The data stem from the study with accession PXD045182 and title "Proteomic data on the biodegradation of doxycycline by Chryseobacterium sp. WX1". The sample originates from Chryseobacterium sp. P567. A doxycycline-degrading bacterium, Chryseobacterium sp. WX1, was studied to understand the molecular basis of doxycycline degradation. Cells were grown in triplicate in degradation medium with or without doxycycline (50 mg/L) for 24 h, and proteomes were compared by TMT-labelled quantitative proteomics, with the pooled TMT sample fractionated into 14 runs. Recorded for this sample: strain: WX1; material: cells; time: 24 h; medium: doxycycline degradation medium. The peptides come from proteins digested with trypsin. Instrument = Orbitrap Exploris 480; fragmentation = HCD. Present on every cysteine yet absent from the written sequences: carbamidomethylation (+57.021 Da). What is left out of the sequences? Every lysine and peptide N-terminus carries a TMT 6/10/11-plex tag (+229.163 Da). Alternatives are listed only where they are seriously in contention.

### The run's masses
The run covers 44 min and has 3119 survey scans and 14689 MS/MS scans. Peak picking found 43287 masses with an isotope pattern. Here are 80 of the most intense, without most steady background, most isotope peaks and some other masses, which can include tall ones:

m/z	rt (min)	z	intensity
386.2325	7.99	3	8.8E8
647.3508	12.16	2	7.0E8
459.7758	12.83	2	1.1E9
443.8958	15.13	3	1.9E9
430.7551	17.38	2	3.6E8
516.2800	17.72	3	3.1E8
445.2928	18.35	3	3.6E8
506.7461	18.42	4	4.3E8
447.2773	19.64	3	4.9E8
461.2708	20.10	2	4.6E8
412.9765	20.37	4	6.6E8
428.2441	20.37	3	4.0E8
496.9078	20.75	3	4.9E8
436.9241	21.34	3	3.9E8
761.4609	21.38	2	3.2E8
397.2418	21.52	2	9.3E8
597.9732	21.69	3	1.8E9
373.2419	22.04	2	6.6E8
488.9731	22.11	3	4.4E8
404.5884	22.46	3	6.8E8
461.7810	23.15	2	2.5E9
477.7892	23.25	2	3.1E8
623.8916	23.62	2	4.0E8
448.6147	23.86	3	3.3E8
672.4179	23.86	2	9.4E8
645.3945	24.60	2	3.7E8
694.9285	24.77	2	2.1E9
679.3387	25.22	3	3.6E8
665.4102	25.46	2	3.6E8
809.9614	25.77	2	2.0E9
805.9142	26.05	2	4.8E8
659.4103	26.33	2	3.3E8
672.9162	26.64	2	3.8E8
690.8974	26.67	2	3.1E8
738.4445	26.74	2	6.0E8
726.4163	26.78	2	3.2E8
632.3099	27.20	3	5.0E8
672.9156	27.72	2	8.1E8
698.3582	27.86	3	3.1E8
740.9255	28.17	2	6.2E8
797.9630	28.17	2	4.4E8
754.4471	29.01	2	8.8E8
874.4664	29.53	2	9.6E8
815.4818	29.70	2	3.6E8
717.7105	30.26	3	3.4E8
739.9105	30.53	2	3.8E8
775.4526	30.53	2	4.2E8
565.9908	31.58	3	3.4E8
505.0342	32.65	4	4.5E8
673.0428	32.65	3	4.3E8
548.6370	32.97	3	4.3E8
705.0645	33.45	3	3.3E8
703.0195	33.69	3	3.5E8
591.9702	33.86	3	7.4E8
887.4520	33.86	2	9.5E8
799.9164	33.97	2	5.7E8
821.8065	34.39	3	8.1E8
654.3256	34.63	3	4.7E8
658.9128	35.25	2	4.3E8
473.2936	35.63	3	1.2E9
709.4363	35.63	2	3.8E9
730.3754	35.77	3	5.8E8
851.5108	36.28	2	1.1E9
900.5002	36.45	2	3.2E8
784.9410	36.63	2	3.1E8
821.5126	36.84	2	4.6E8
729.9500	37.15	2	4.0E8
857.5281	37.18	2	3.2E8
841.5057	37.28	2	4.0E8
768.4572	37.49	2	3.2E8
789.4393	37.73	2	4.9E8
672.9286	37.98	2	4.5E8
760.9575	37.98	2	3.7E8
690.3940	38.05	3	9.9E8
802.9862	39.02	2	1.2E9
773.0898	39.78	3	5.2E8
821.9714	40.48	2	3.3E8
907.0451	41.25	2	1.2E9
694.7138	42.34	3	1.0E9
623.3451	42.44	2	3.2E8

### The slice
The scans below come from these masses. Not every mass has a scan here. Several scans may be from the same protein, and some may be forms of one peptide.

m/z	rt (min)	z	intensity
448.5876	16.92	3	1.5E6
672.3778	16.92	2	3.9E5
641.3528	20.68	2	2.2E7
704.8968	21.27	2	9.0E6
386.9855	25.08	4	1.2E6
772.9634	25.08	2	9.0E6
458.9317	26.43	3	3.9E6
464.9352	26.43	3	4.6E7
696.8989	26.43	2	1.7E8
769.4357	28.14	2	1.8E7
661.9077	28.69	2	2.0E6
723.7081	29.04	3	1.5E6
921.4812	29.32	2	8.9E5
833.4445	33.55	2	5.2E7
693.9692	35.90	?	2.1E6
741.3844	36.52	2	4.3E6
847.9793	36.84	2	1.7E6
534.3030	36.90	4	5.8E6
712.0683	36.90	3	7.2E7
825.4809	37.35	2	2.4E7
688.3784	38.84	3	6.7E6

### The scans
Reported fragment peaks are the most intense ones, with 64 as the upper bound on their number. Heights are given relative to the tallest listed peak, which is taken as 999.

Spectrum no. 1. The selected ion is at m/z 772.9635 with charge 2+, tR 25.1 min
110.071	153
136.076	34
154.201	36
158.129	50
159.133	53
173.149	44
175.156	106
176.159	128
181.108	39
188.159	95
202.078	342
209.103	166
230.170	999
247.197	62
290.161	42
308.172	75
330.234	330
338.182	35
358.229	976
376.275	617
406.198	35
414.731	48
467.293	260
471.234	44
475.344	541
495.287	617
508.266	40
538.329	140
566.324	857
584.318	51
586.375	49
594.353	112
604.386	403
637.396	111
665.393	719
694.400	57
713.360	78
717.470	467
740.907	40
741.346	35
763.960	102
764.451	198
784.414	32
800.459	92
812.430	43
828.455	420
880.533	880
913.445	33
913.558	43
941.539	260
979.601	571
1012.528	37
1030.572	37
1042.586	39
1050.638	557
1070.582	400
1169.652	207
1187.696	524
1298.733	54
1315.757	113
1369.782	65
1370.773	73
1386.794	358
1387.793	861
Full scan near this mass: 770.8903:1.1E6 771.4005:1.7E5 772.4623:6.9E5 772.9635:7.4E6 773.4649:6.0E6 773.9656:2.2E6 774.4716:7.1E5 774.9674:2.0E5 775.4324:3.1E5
Best match: QHAVYLEVK, 99%
Protein: Large ribosomal subunit protein uL4 (rplD, A0A1Z3W7D2, Chryseobacterium indologenes)
Annotated peaks: 230.170 is cleaved tag; 358.229 is b1; 880.533 is y5; 566.324 is b3; 665.393 is b4; 376.275 is y1; 495.287 is b2; 979.601 is y6; 1050.638 is y7; 475.344 is y2; 1187.696 is y8; 717.470 is y4; 828.455 is b5; 604.386 is y3; 1070.582 is b7; 330.234 is a1; 467.293 is a2; 941.539 is b6; 1169.652 is b8; 764.451 is prec-NH3^2+; 209.103 is HA internal; 110.071 is imm. H; 538.329 is a3; 594.353 is y8^2+; 637.396 is a4; 763.960 is prec-H2O^2+; 800.459 is a5; 308.172 is HAV internal; 586.375 is y3-H2O; 414.731 is b5^2+; 471.234 is HAVY internal; 1042.586 is a7; 181.108 is HA-CO internal; 406.198 is YLE internal; 136.076 is imm. Y

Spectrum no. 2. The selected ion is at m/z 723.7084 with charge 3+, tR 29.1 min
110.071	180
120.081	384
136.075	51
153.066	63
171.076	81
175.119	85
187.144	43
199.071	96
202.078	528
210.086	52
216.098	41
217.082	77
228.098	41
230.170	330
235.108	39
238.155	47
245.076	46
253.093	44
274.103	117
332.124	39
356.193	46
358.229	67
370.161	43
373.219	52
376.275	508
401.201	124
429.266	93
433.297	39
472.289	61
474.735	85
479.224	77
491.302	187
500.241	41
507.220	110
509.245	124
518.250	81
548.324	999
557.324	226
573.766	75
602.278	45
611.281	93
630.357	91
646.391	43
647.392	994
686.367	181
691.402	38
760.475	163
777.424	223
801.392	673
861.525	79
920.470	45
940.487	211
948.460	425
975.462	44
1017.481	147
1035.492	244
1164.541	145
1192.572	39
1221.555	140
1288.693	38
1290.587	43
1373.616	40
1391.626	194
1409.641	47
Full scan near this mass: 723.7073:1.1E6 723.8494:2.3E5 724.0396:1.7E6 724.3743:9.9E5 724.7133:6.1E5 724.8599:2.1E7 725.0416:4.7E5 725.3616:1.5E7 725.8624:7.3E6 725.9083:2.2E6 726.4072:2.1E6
Best match: QAQEDFSEGSTIVGDK, 99%
Protein: Glutamine cyclotransferase (EU348_03015, A0A411DII5, Chryseobacterium indologenes)
Annotated peaks: 548.324 is y3; 647.392 is y4; 801.392 is b5; 376.275 is y1; 948.460 is b6; 120.081 is imm. F; 230.170 is cleaved tag; 1035.492 is b7; 557.324 is b3; 1391.626 is b11-H2O; 491.302 is y2; 686.367 is b4; 760.475 is y5; 1017.481 is b7-H2O; 1164.541 is b8; 1221.555 is b9; 274.103 is SEG internal; 199.071 is SE-H2O internal; 429.266 is b2; 861.525 is y6; 217.082 is SE internal; 358.229 is b1; 1409.641 is b11; 245.076 is ED internal; 920.470 is a6; 1290.587 is b10-H2O; 235.108 is FS internal

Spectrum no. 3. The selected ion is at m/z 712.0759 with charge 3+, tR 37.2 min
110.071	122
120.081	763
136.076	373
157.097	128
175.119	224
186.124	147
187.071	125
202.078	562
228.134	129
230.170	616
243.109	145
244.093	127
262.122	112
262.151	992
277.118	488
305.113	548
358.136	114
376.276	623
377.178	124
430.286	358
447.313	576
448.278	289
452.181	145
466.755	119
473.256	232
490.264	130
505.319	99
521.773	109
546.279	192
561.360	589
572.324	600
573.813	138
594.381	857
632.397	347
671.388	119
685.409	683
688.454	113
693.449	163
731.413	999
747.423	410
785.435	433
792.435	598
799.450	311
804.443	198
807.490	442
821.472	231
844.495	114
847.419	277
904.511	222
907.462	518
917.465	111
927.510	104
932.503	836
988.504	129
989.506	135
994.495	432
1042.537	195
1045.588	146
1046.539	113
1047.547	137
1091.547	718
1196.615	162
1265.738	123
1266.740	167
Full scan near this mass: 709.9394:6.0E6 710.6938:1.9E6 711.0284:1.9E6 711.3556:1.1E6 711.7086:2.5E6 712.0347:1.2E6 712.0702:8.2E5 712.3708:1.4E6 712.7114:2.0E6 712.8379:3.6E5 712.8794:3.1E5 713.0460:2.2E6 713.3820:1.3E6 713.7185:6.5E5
Best match: GGEVLNQDATINVFAK, 90%
Protein: Glutamine cyclotransferase (EU348_03015, A0A411DII5, Chryseobacterium indologenes)
Annotated peaks: 594.381 is y3; 120.081 is imm. F; 685.409 is b5; 376.276 is y1; 230.170 is cleaved tag; 572.324 is b4; 447.313 is y2; 807.490 is y5; 430.286 is y2-NH3; 799.450 is b6; 473.256 is b3; 1042.537 is b8; 693.449 is y4; 1196.615 is b10-H2O; 358.136 is NQD internal; 927.510 is b7

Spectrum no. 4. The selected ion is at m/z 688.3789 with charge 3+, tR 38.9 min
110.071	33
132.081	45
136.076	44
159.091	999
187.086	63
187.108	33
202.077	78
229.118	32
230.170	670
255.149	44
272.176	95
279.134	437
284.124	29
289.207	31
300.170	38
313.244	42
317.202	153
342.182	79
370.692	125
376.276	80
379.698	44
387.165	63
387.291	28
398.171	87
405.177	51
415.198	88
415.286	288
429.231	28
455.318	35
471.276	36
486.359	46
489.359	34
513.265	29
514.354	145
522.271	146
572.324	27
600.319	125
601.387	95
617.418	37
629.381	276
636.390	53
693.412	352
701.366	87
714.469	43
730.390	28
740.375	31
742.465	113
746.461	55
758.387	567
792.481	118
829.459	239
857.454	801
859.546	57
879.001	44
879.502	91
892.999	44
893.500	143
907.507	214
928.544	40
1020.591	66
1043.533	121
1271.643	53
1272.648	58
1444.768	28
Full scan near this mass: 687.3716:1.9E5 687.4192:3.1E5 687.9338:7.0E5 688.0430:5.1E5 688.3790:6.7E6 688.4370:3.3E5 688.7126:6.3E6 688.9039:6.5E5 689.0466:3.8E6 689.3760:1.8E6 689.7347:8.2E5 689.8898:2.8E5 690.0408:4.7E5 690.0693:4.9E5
Best match: SPGETGVWLDVGKPY, 99%
Protein: Octanoyltransferase (lipB, A0A411DLQ5, Chryseobacterium indologenes)
Annotated peaks: 159.091 is imm. W; 857.454 is b7; 230.170 is cleaved tag; 758.387 is b6; 279.134 is y2; 693.412 is y4; 415.286 is GK internal; 629.381 is DVGK internal; 829.459 is a7; 907.507 is y6; 317.202 is b1; 514.354 is VGK internal; 600.319 is b4; 1043.533 is b8; 792.481 is y5; 272.176 is WL-CO internal; 415.198 is WLD internal; 701.366 is b5; 1020.591 is y7; 1272.648 is b10 13C; 1271.643 is b10; 636.390 is y3; 892.999 is b13^2+; 136.076 is imm. Y; 300.170 is WL internal; 471.276 is b3; 455.318 is KP internal; 229.118 is LD internal; 289.207 is a1; 740.375 is b6-H2O; 284.124 is PGE internal; 730.390 is a6; 387.291 is GK-CO internal; 572.324 is a4

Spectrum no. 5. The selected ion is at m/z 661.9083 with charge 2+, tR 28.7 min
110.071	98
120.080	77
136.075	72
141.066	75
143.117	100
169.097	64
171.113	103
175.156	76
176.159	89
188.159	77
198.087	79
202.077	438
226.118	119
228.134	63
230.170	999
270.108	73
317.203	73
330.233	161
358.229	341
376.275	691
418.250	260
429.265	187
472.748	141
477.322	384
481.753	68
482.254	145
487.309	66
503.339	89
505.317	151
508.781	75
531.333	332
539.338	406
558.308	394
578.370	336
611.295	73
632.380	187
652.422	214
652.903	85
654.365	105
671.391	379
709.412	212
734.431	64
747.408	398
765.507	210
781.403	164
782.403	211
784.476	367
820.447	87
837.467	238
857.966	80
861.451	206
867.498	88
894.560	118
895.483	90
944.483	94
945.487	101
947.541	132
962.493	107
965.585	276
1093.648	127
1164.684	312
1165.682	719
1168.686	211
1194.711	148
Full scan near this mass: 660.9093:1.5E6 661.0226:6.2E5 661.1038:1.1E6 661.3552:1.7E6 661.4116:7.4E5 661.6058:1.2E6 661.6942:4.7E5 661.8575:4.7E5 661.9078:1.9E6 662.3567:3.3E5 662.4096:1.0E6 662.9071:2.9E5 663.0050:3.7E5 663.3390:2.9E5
Best match: QAELIYK, 50% / QAELLYK, 50%
The sequence fits with Ile and with Leu.
Protein: Octanoyltransferase (lipB, A0A411DLQ5, Chryseobacterium indologenes)
Annotated peaks for the leading candidate: 230.170 is cleaved tag; 376.275 is y1; 539.338 is y2; 558.308 is b3; 671.391 is b4; 784.476 is b5; 358.229 is b1; 965.585 is y6; 652.422 is y3; 765.507 is y4; 429.265 is b2; 330.233 is a1; 947.541 is b6; 654.365 is b4-NH3; 652.903 is prec-H2O^2+; 136.075 is imm. Y

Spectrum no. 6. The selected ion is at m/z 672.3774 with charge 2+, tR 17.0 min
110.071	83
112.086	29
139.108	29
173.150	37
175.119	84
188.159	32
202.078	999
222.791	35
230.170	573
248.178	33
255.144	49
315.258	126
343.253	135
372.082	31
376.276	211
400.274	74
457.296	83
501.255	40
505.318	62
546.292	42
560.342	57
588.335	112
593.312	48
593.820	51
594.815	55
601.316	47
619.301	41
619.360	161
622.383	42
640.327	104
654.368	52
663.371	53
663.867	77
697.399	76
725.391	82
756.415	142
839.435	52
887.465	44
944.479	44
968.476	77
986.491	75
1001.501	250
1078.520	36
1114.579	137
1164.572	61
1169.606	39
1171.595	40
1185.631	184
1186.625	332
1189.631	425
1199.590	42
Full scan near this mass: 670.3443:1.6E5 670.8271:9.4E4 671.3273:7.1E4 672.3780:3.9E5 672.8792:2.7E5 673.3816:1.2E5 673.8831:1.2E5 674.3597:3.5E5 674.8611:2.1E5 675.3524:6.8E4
Best match: LGGMHNEK, 99%
Protein: Crp/Fnr family transcriptional regulator (EU348_08715, A0A411DLK3, Chryseobacterium indologenes)
Annotated peaks: 230.170 is cleaved tag; 1001.501 is y7; 376.276 is y1; 619.360 is y3; 756.415 is y4; 343.253 is b1; 315.258 is a1; 588.335 is b4; 110.071 is imm. H; 457.296 is b3; 725.391 is b5; 663.867 is prec-NH3^2+; 968.476 is b7; 697.399 is a5; 400.274 is b2; 505.318 is y2; 560.342 is a4; 663.371 is prec-H2O^2+; 839.435 is b6; 944.479 is y6; 887.465 is y5; 501.255 is y7^2+

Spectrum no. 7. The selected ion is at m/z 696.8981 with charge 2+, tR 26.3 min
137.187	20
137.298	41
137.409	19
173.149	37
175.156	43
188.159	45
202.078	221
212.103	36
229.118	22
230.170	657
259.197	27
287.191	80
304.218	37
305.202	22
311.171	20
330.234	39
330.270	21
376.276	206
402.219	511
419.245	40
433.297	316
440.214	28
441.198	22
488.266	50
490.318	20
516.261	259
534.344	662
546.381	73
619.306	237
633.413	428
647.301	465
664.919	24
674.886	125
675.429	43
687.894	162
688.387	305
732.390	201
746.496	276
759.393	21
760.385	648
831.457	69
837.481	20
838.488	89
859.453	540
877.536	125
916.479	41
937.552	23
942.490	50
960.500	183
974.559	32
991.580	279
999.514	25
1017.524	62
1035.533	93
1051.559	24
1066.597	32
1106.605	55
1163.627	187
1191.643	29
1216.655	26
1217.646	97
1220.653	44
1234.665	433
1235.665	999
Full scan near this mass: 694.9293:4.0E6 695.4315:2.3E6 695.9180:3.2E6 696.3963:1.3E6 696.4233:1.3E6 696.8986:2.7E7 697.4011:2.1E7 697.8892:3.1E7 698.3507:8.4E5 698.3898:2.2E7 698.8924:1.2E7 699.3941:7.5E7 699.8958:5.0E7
Best match: GDNMLVTGK, 99%
Protein: Glutamine cyclotransferase (EU348_03015, A0A411DII5, Chryseobacterium indologenes)
Annotated peaks: 534.344 is y3; 230.170 is cleaved tag; 760.385 is b5; 859.453 is b6; 402.219 is b2; 647.301 is b4; 633.413 is y4; 433.297 is y2; 688.387 is prec-NH3^2+; 991.580 is y7; 746.496 is y5; 516.261 is b3; 619.306 is a4; 376.276 is y1; 732.390 is a5; 960.500 is b7; 687.894 is prec-H2O^2+; 877.536 is y6; 287.191 is b1; 831.457 is a6; 1017.524 is b8; 1106.605 is y8; 942.490 is b7-H2O; 488.266 is a3; 974.559 is y7-NH3; 259.197 is a1; 999.514 is b8-H2O

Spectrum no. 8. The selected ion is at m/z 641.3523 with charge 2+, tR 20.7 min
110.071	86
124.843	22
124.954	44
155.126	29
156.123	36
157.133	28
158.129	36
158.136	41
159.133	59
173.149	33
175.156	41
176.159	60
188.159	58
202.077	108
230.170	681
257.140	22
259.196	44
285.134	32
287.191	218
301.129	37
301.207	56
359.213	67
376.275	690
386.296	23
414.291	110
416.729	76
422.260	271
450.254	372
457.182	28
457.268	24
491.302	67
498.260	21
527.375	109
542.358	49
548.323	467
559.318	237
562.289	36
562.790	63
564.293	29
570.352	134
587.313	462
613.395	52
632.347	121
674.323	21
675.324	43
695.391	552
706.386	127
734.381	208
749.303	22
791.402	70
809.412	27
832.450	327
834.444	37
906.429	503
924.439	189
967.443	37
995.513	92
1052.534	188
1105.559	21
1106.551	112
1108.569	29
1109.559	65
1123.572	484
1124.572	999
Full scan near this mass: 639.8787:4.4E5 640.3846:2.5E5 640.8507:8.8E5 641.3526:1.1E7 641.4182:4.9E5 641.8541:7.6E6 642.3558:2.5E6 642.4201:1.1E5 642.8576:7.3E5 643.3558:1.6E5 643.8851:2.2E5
Best match: GYHFGDK, 99%
Protein: Glutamine cyclotransferase (EU348_03015, A0A411DII5, Chryseobacterium indologenes)
Annotated peaks: 376.275 is y1; 230.170 is cleaved tag; 695.391 is y4; 906.429 is b6; 548.323 is y3; 587.313 is b3; 450.254 is b2; 832.450 is y5; 422.260 is a2; 559.318 is a3; 287.191 is b1; 734.381 is b4; 706.386 is a4; 632.347 is prec-H2O^2+; 995.513 is y6; 110.071 is imm. H; 416.729 is y5^2+; 791.402 is b5; 491.302 is y2; 259.196 is a1; 301.129 is YH internal; 285.134 is HF internal; 457.182 is HFGD internal; 257.140 is HF-CO internal; 498.260 is y6^2+

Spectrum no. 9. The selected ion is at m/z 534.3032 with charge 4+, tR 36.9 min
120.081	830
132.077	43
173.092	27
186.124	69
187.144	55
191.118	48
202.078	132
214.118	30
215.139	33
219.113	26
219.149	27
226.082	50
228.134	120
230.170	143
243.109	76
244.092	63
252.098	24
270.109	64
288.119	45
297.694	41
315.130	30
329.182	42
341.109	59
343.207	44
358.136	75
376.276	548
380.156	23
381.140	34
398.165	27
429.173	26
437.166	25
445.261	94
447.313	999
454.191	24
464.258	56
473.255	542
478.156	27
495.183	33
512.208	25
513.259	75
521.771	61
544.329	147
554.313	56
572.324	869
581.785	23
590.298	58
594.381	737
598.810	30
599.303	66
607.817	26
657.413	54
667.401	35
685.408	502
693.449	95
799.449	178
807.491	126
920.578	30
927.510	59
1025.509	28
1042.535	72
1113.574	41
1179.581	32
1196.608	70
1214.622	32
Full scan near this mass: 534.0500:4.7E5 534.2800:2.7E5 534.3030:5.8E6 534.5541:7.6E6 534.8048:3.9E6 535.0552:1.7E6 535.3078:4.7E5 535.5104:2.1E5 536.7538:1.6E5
The same neutral mass as scan 3, at another charge and at about the same time. Shared peaks include scan 3's b6, b7, b8, y1, y2, y3, y4 and y5.
Best match: GGEVLNQDATINVFAK, 99%
Protein: Glutamine cyclotransferase (EU348_03015, A0A411DII5, Chryseobacterium indologenes)
Annotated peaks: 447.313 is y2; 572.324 is b4; 120.081 is imm. F; 594.381 is y3; 376.276 is y1; 473.255 is b3; 685.408 is b5; 799.449 is b6; 544.329 is a4; 230.170 is cleaved tag; 807.491 is y5; 228.134 is LN internal; 693.449 is y4; 445.261 is a3; 243.109 is NQ internal; 358.136 is NQD internal; 1042.535 is b8; 1196.608 is b10-H2O; 186.124 is NV-CO internal; 270.109 is DAT-H2O internal; 244.092 is QD internal; 927.510 is b7; 554.313 is b4-H2O; 187.144 is TI-CO internal; 657.413 is a5; 191.118 is FA-CO internal; 288.119 is DAT internal; 329.182 is TIN internal; 297.694 is y3^2+; 1113.574 is b9; 667.401 is b5-H2O; 215.139 is TI internal; 1214.622 is b10; 920.578 is y6; 214.118 is NV internal; 315.130 is QDA internal; 1025.509 is b8-NH3; 173.092 is AT internal; 219.113 is FA internal; 429.173 is NQDA internal

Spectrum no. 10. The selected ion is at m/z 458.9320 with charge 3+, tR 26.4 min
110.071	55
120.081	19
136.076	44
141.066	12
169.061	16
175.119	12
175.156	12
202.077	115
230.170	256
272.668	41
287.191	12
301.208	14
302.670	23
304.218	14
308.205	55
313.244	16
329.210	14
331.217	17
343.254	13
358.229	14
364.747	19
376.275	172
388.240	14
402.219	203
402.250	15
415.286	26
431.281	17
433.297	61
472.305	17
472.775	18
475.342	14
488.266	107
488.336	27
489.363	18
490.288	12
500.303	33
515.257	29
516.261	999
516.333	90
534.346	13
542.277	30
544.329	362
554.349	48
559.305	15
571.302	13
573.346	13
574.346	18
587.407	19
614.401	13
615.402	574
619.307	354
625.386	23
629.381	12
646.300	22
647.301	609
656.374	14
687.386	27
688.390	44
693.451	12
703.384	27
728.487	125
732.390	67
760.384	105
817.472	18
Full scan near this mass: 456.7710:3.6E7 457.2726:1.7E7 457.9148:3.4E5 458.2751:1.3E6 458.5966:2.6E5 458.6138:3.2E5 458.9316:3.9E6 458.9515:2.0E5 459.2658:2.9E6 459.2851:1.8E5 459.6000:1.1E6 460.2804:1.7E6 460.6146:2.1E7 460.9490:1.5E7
Relative to scan 7, this peptide measures about 18.01 Da lighter. Shared peaks include scan 7's b1, b2, b3, b4, b5, y1 and y2. Shifted by that mass: scan 7's y3 to 516.333, y4 to 615.402, y5 to 728.487.
Best match: GDNMLVT(-18.01)GK, 80% / something unlisted, 20%
Protein: Glutamine cyclotransferase (EU348_03015, A0A411DII5, Chryseobacterium indologenes), if the peptide is right
Annotated peaks: 516.261 is b3; 647.301 is b4; 615.402 is y4; 619.307 is a4; 230.170 is cleaved tag; 402.219 is b2; 376.275 is y1; 728.487 is y5; 488.266 is a3; 760.384 is b5; 516.333 is y3; 732.390 is a5; 433.297 is y2; 308.205 is y4^2+; 415.286 is y2-H2O; 364.747 is y5^2+; 287.191 is b1; 141.066 is T(-18.01)G internal

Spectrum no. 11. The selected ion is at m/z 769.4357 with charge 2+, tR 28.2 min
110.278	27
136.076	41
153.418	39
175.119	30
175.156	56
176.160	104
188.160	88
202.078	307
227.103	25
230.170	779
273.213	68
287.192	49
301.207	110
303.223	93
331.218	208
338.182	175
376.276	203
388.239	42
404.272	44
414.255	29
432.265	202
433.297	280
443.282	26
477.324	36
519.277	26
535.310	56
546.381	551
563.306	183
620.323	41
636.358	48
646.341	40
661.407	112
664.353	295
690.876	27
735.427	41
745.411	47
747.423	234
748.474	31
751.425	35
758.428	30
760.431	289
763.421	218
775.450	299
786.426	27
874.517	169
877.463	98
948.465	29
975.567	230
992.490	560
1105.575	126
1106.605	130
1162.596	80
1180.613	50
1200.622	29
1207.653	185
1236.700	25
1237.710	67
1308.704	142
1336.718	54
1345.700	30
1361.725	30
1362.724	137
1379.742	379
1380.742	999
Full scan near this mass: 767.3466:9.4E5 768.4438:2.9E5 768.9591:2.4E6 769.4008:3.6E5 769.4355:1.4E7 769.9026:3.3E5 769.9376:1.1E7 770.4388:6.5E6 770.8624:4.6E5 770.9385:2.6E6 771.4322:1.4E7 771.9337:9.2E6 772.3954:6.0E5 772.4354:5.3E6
Best match: TTMTVNDLGK, 99%
Protein: DinB family protein (EU348_14585, A0A411DPV2, Chryseobacterium indologenes)
Annotated peaks: 230.170 is cleaved tag; 992.490 is b7; 546.381 is y3; 775.450 is y5; 664.353 is b4; 760.431 is prec-H2O^2+; 433.297 is y2; 975.567 is y7; 763.421 is b5; 331.218 is b1; 376.276 is y1; 432.265 is b2; 1207.653 is y9; 563.306 is b3; 874.517 is y6; 1106.605 is y8; 1105.575 is b8; 661.407 is y4; 877.463 is b6; 303.223 is a1; 1162.596 is b9; 535.310 is a3; 636.358 is a4; 745.411 is b5-H2O; 404.272 is a2; 735.427 is a5; 646.341 is b4-H2O; 758.428 is y5-NH3; 414.255 is b2-H2O

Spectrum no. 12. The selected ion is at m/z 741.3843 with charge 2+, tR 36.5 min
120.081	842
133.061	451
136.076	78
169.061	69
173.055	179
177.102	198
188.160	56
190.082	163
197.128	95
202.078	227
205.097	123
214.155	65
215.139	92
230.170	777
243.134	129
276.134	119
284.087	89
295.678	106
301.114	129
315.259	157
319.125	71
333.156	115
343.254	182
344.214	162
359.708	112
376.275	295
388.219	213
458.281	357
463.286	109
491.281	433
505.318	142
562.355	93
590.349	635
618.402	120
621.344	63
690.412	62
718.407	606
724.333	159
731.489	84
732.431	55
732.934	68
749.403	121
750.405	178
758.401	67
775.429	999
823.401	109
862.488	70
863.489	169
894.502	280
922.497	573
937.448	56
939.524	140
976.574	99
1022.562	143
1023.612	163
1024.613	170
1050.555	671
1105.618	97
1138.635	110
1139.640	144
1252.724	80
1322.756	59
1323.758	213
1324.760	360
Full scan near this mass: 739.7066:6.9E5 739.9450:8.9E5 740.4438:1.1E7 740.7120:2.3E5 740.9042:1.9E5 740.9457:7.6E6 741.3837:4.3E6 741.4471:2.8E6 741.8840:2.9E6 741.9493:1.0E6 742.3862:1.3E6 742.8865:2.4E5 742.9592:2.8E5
Best match: NFVQGFQIEGN, 99%
Protein: Glutamine cyclotransferase (EU348_03015, A0A411DII5, Chryseobacterium indologenes)
Annotated peaks: 775.429 is b5; 120.081 is imm. F; 230.170 is cleaved tag; 1050.555 is b7; 590.349 is b3; 718.407 is b4; 922.497 is b6; 133.061 is y1; 491.281 is b2; 894.502 is a6; 177.102 is GF-CO internal; 173.055 is y2-NH3; 190.082 is y2; 344.214 is b1; 1022.562 is a7; 243.134 is IE internal; 301.114 is y3-H2O; 205.097 is GF internal; 276.134 is FQ internal; 333.156 is QGF internal; 463.286 is a2; 562.355 is a3; 215.139 is IE-CO internal; 319.125 is y3; 758.401 is b5-NH3; 690.412 is a4

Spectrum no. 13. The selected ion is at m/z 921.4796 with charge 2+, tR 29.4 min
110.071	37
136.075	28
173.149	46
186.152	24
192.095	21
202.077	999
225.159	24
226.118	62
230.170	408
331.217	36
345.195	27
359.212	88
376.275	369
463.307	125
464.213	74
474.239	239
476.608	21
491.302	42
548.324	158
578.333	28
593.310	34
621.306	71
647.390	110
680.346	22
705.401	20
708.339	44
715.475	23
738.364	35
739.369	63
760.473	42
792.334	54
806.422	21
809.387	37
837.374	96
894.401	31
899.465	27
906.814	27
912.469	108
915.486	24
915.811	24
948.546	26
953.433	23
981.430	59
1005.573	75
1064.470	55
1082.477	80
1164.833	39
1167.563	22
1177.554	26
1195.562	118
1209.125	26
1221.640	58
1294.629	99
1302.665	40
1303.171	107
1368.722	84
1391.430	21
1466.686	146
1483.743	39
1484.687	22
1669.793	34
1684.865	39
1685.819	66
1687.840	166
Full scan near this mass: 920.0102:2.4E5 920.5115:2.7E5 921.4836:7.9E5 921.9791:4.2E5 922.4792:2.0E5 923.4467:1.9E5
Against scan 2, this peptide measures about 327.16 Da lighter. Shared peaks include scan 2's y1, y2, y3, y4 and y5. Shifted by that mass: scan 2's b4 to 359.212 (b1 here), b5 to 474.239 (b2 here), b6 to 621.306 (b3 here), b7 to 708.339 (b4 here), b8 to 837.374 (b5 here).
Best match: EDFSEGSTIVGDK, 99%
Protein: Glutamine cyclotransferase (EU348_03015, A0A411DII5, Chryseobacterium indologenes)
Annotated peaks: 230.170 is cleaved tag; 376.275 is y1; 474.239 is b2; 548.324 is y3; 1466.686 is b12; 1195.562 is b9; 647.390 is y4; 912.469 is prec-H2O^2+; 1294.629 is b10; 837.374 is b5; 359.212 is b1; 1368.722 is y11; 1082.477 is b8; 1005.573 is y8; 621.306 is b3; 981.430 is b7; 1221.640 is y10; 1064.470 is b8-H2O; 708.339 is b4; 491.302 is y2; 760.473 is y5; 1483.743 is y12; 809.387 is a5; 331.217 is a1; 593.310 is a3; 894.401 is b6; 948.546 is y7; 1177.554 is b9-H2O; 953.433 is a7; 1167.563 is a9; 680.346 is a4

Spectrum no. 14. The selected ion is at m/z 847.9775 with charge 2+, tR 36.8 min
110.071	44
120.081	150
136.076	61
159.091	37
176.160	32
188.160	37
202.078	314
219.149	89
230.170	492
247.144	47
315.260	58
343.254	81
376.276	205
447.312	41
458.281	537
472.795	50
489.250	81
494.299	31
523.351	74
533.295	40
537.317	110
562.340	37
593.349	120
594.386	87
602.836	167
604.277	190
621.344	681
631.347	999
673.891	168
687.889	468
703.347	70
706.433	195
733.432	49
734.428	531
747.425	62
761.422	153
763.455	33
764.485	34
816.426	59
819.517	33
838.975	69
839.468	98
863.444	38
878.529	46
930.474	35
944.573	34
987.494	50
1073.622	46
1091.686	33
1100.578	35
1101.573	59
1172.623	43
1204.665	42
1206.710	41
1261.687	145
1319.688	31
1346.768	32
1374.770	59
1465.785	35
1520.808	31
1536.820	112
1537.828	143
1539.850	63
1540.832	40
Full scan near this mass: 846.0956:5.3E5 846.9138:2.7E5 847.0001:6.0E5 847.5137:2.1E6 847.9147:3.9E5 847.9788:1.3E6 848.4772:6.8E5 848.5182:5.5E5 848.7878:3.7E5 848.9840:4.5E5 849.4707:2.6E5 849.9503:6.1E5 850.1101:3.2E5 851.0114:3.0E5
Best match: GSDDVLNGIAFK via the M+1 peak, 90%
Protein: Glutamine cyclotransferase (EU348_03015, A0A411DII5, Chryseobacterium indologenes)
Annotated peaks: 230.170 is cleaved tag; 376.276 is y1; 604.277 is b4; 120.081 is imm. F; 594.386 is y3; 489.250 is b3; 703.347 is b5; 838.975 is prec-NH3^2+; 816.426 is b6; 1101.573 is b9 13C; 987.494 is b8; 878.529 is y6; 930.474 is b7; 1100.578 is b9; 764.485 is y5

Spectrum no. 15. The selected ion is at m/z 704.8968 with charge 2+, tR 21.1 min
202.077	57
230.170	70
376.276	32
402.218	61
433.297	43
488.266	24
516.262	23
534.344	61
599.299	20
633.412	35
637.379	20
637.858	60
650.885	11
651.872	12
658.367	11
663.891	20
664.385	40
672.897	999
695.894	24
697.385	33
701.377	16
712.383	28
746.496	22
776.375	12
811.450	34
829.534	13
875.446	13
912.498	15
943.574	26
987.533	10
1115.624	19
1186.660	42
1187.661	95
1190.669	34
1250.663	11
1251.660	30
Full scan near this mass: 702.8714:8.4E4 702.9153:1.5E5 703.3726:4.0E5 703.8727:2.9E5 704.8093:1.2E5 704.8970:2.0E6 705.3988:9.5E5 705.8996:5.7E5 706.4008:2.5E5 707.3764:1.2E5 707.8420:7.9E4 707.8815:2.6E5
Compared with scan 7, this peptide measures about 16.00 Da heavier. The peaks in common include scan 7's b2, b3, y1, y2, y3, y4 and y5. Moved by the same mass: scan 7's b5 to 776.375, b6 to 875.446.
Best match: GDNM(+15.99)LVTGK, 99%
Protein: Glutamine cyclotransferase (EU348_03015, A0A411DII5, Chryseobacterium indologenes)
Annotated peaks: 672.897 is prec-CH4SO^2+; 230.170 is cleaved tag; 402.218 is b2; 534.344 is y3; 433.297 is y2; 633.412 is y4; 811.450 is b6-CH4SO; 376.276 is y1; 712.383 is b5-CH4SO; 943.574 is y7-CH4SO; 695.894 is prec-H2O^2+; 488.266 is a3; 516.262 is b3; 746.496 is y5; 599.299 is b4-CH4SO; 912.498 is b7-CH4SO; 829.534 is y6-CH4SO; 875.446 is b6; 776.375 is b5

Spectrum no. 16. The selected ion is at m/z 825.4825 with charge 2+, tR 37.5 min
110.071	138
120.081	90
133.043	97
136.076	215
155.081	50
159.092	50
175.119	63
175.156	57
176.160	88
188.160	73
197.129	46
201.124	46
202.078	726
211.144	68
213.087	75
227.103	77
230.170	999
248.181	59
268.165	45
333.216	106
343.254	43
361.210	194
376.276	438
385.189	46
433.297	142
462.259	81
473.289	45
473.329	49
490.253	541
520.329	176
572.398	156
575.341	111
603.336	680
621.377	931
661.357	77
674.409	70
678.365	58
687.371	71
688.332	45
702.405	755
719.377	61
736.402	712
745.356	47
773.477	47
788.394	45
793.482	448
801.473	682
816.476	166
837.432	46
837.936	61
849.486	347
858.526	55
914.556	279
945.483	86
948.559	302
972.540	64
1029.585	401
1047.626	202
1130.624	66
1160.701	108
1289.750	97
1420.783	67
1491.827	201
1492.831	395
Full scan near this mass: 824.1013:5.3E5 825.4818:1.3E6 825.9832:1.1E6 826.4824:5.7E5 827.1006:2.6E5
Best match: MELVVLN(+0.98)TSGK, 99%
Protein: Large ribosomal subunit protein uL4 (rplD, A0A1Z3W7D2, Chryseobacterium indologenes)
Annotated peaks: 230.170 is cleaved tag; 621.377 is y4; 702.405 is b4; 736.402 is y5; 801.473 is b5; 603.336 is b3; 490.253 is b2; 376.276 is y1; 1029.585 is b7; 849.486 is y6; 948.559 is y7; 914.556 is b6; 1047.626 is y8; 361.210 is b1; 520.329 is y3; 816.476 is prec-H2O^2+; 433.297 is y2; 575.341 is a3; 1160.701 is y9; 333.216 is a1; 1289.750 is y10; 462.259 is a2; 674.409 is a4; 1130.624 is b8; 719.377 is y5-NH3; 773.477 is a5

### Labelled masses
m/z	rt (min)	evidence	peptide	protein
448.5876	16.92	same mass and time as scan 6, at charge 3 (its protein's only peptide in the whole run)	LGGMHNEK	Crp/Fnr family transcriptional regulator (A0A411DLK3) (rests on one peptide)
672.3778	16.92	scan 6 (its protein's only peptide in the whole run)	LGGMHNEK	Crp/Fnr family transcriptional regulator (A0A411DLK3) (rests on one peptide)
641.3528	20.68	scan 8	GYHFGDK	Glutamine cyclotransferase (A0A411DII5)
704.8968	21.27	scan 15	GDNM(+15.99)LVTGK	Glutamine cyclotransferase (A0A411DII5)
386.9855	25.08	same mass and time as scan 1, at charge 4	QHAVYLEVK	rplD
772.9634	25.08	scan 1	QHAVYLEVK	rplD
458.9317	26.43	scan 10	GDNMLVT(-18.01)GK (uncertain)	Glutamine cyclotransferase (A0A411DII5), if the peptide is right
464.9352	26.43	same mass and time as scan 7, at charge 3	GDNMLVTGK	Glutamine cyclotransferase (A0A411DII5)
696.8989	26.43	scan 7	GDNMLVTGK	Glutamine cyclotransferase (A0A411DII5)
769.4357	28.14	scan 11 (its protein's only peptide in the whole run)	TTMTVNDLGK	DinB family protein (A0A411DPV2) (rests on one peptide)
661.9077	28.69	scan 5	QAELIYK (I or L uncertain)	lipB
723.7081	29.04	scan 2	QAQEDFSEGSTIVGDK	Glutamine cyclotransferase (A0A411DII5)
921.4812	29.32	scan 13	EDFSEGSTIVGDK	Glutamine cyclotransferase (A0A411DII5)
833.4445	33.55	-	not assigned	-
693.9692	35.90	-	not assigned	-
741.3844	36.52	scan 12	NFVQGFQIEGN	Glutamine cyclotransferase (A0A411DII5)
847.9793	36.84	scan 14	GSDDVLNGIAFK via the M+1 peak	Glutamine cyclotransferase (A0A411DII5)
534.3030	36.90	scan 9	GGEVLNQDATINVFAK	Glutamine cyclotransferase (A0A411DII5)
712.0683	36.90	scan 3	GGEVLNQDATINVFAK	Glutamine cyclotransferase (A0A411DII5)
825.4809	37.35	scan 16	MELVVLN(+0.98)TSGK	rplD
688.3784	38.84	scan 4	SPGETGVWLDVGKPY	lipB

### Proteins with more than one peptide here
- Scans 1 and 16: 2 peptides of Large ribosomal subunit protein uL4 (rplD, A0A1Z3W7D2, Chryseobacterium indologenes). These scans cover residues 1-11 and 30-38 of its 209 residues.
- Scans 2, 3, 7, 8, 9, 12, 13, 14 and 15: 7 peptides of Glutamine cyclotransferase (EU348_03015, A0A411DII5, Chryseobacterium indologenes). These scans cover residues 39-45, 93-108, 128-138, 168-183 and 309-329 of its 340 residues. Scan 10 may belong here too.
- Scans 4 and 5: 2 peptides of Octanoyltransferase (lipB, A0A411DLQ5, Chryseobacterium indologenes). These scans cover residues 146-160 and 236-242 of its 242 residues.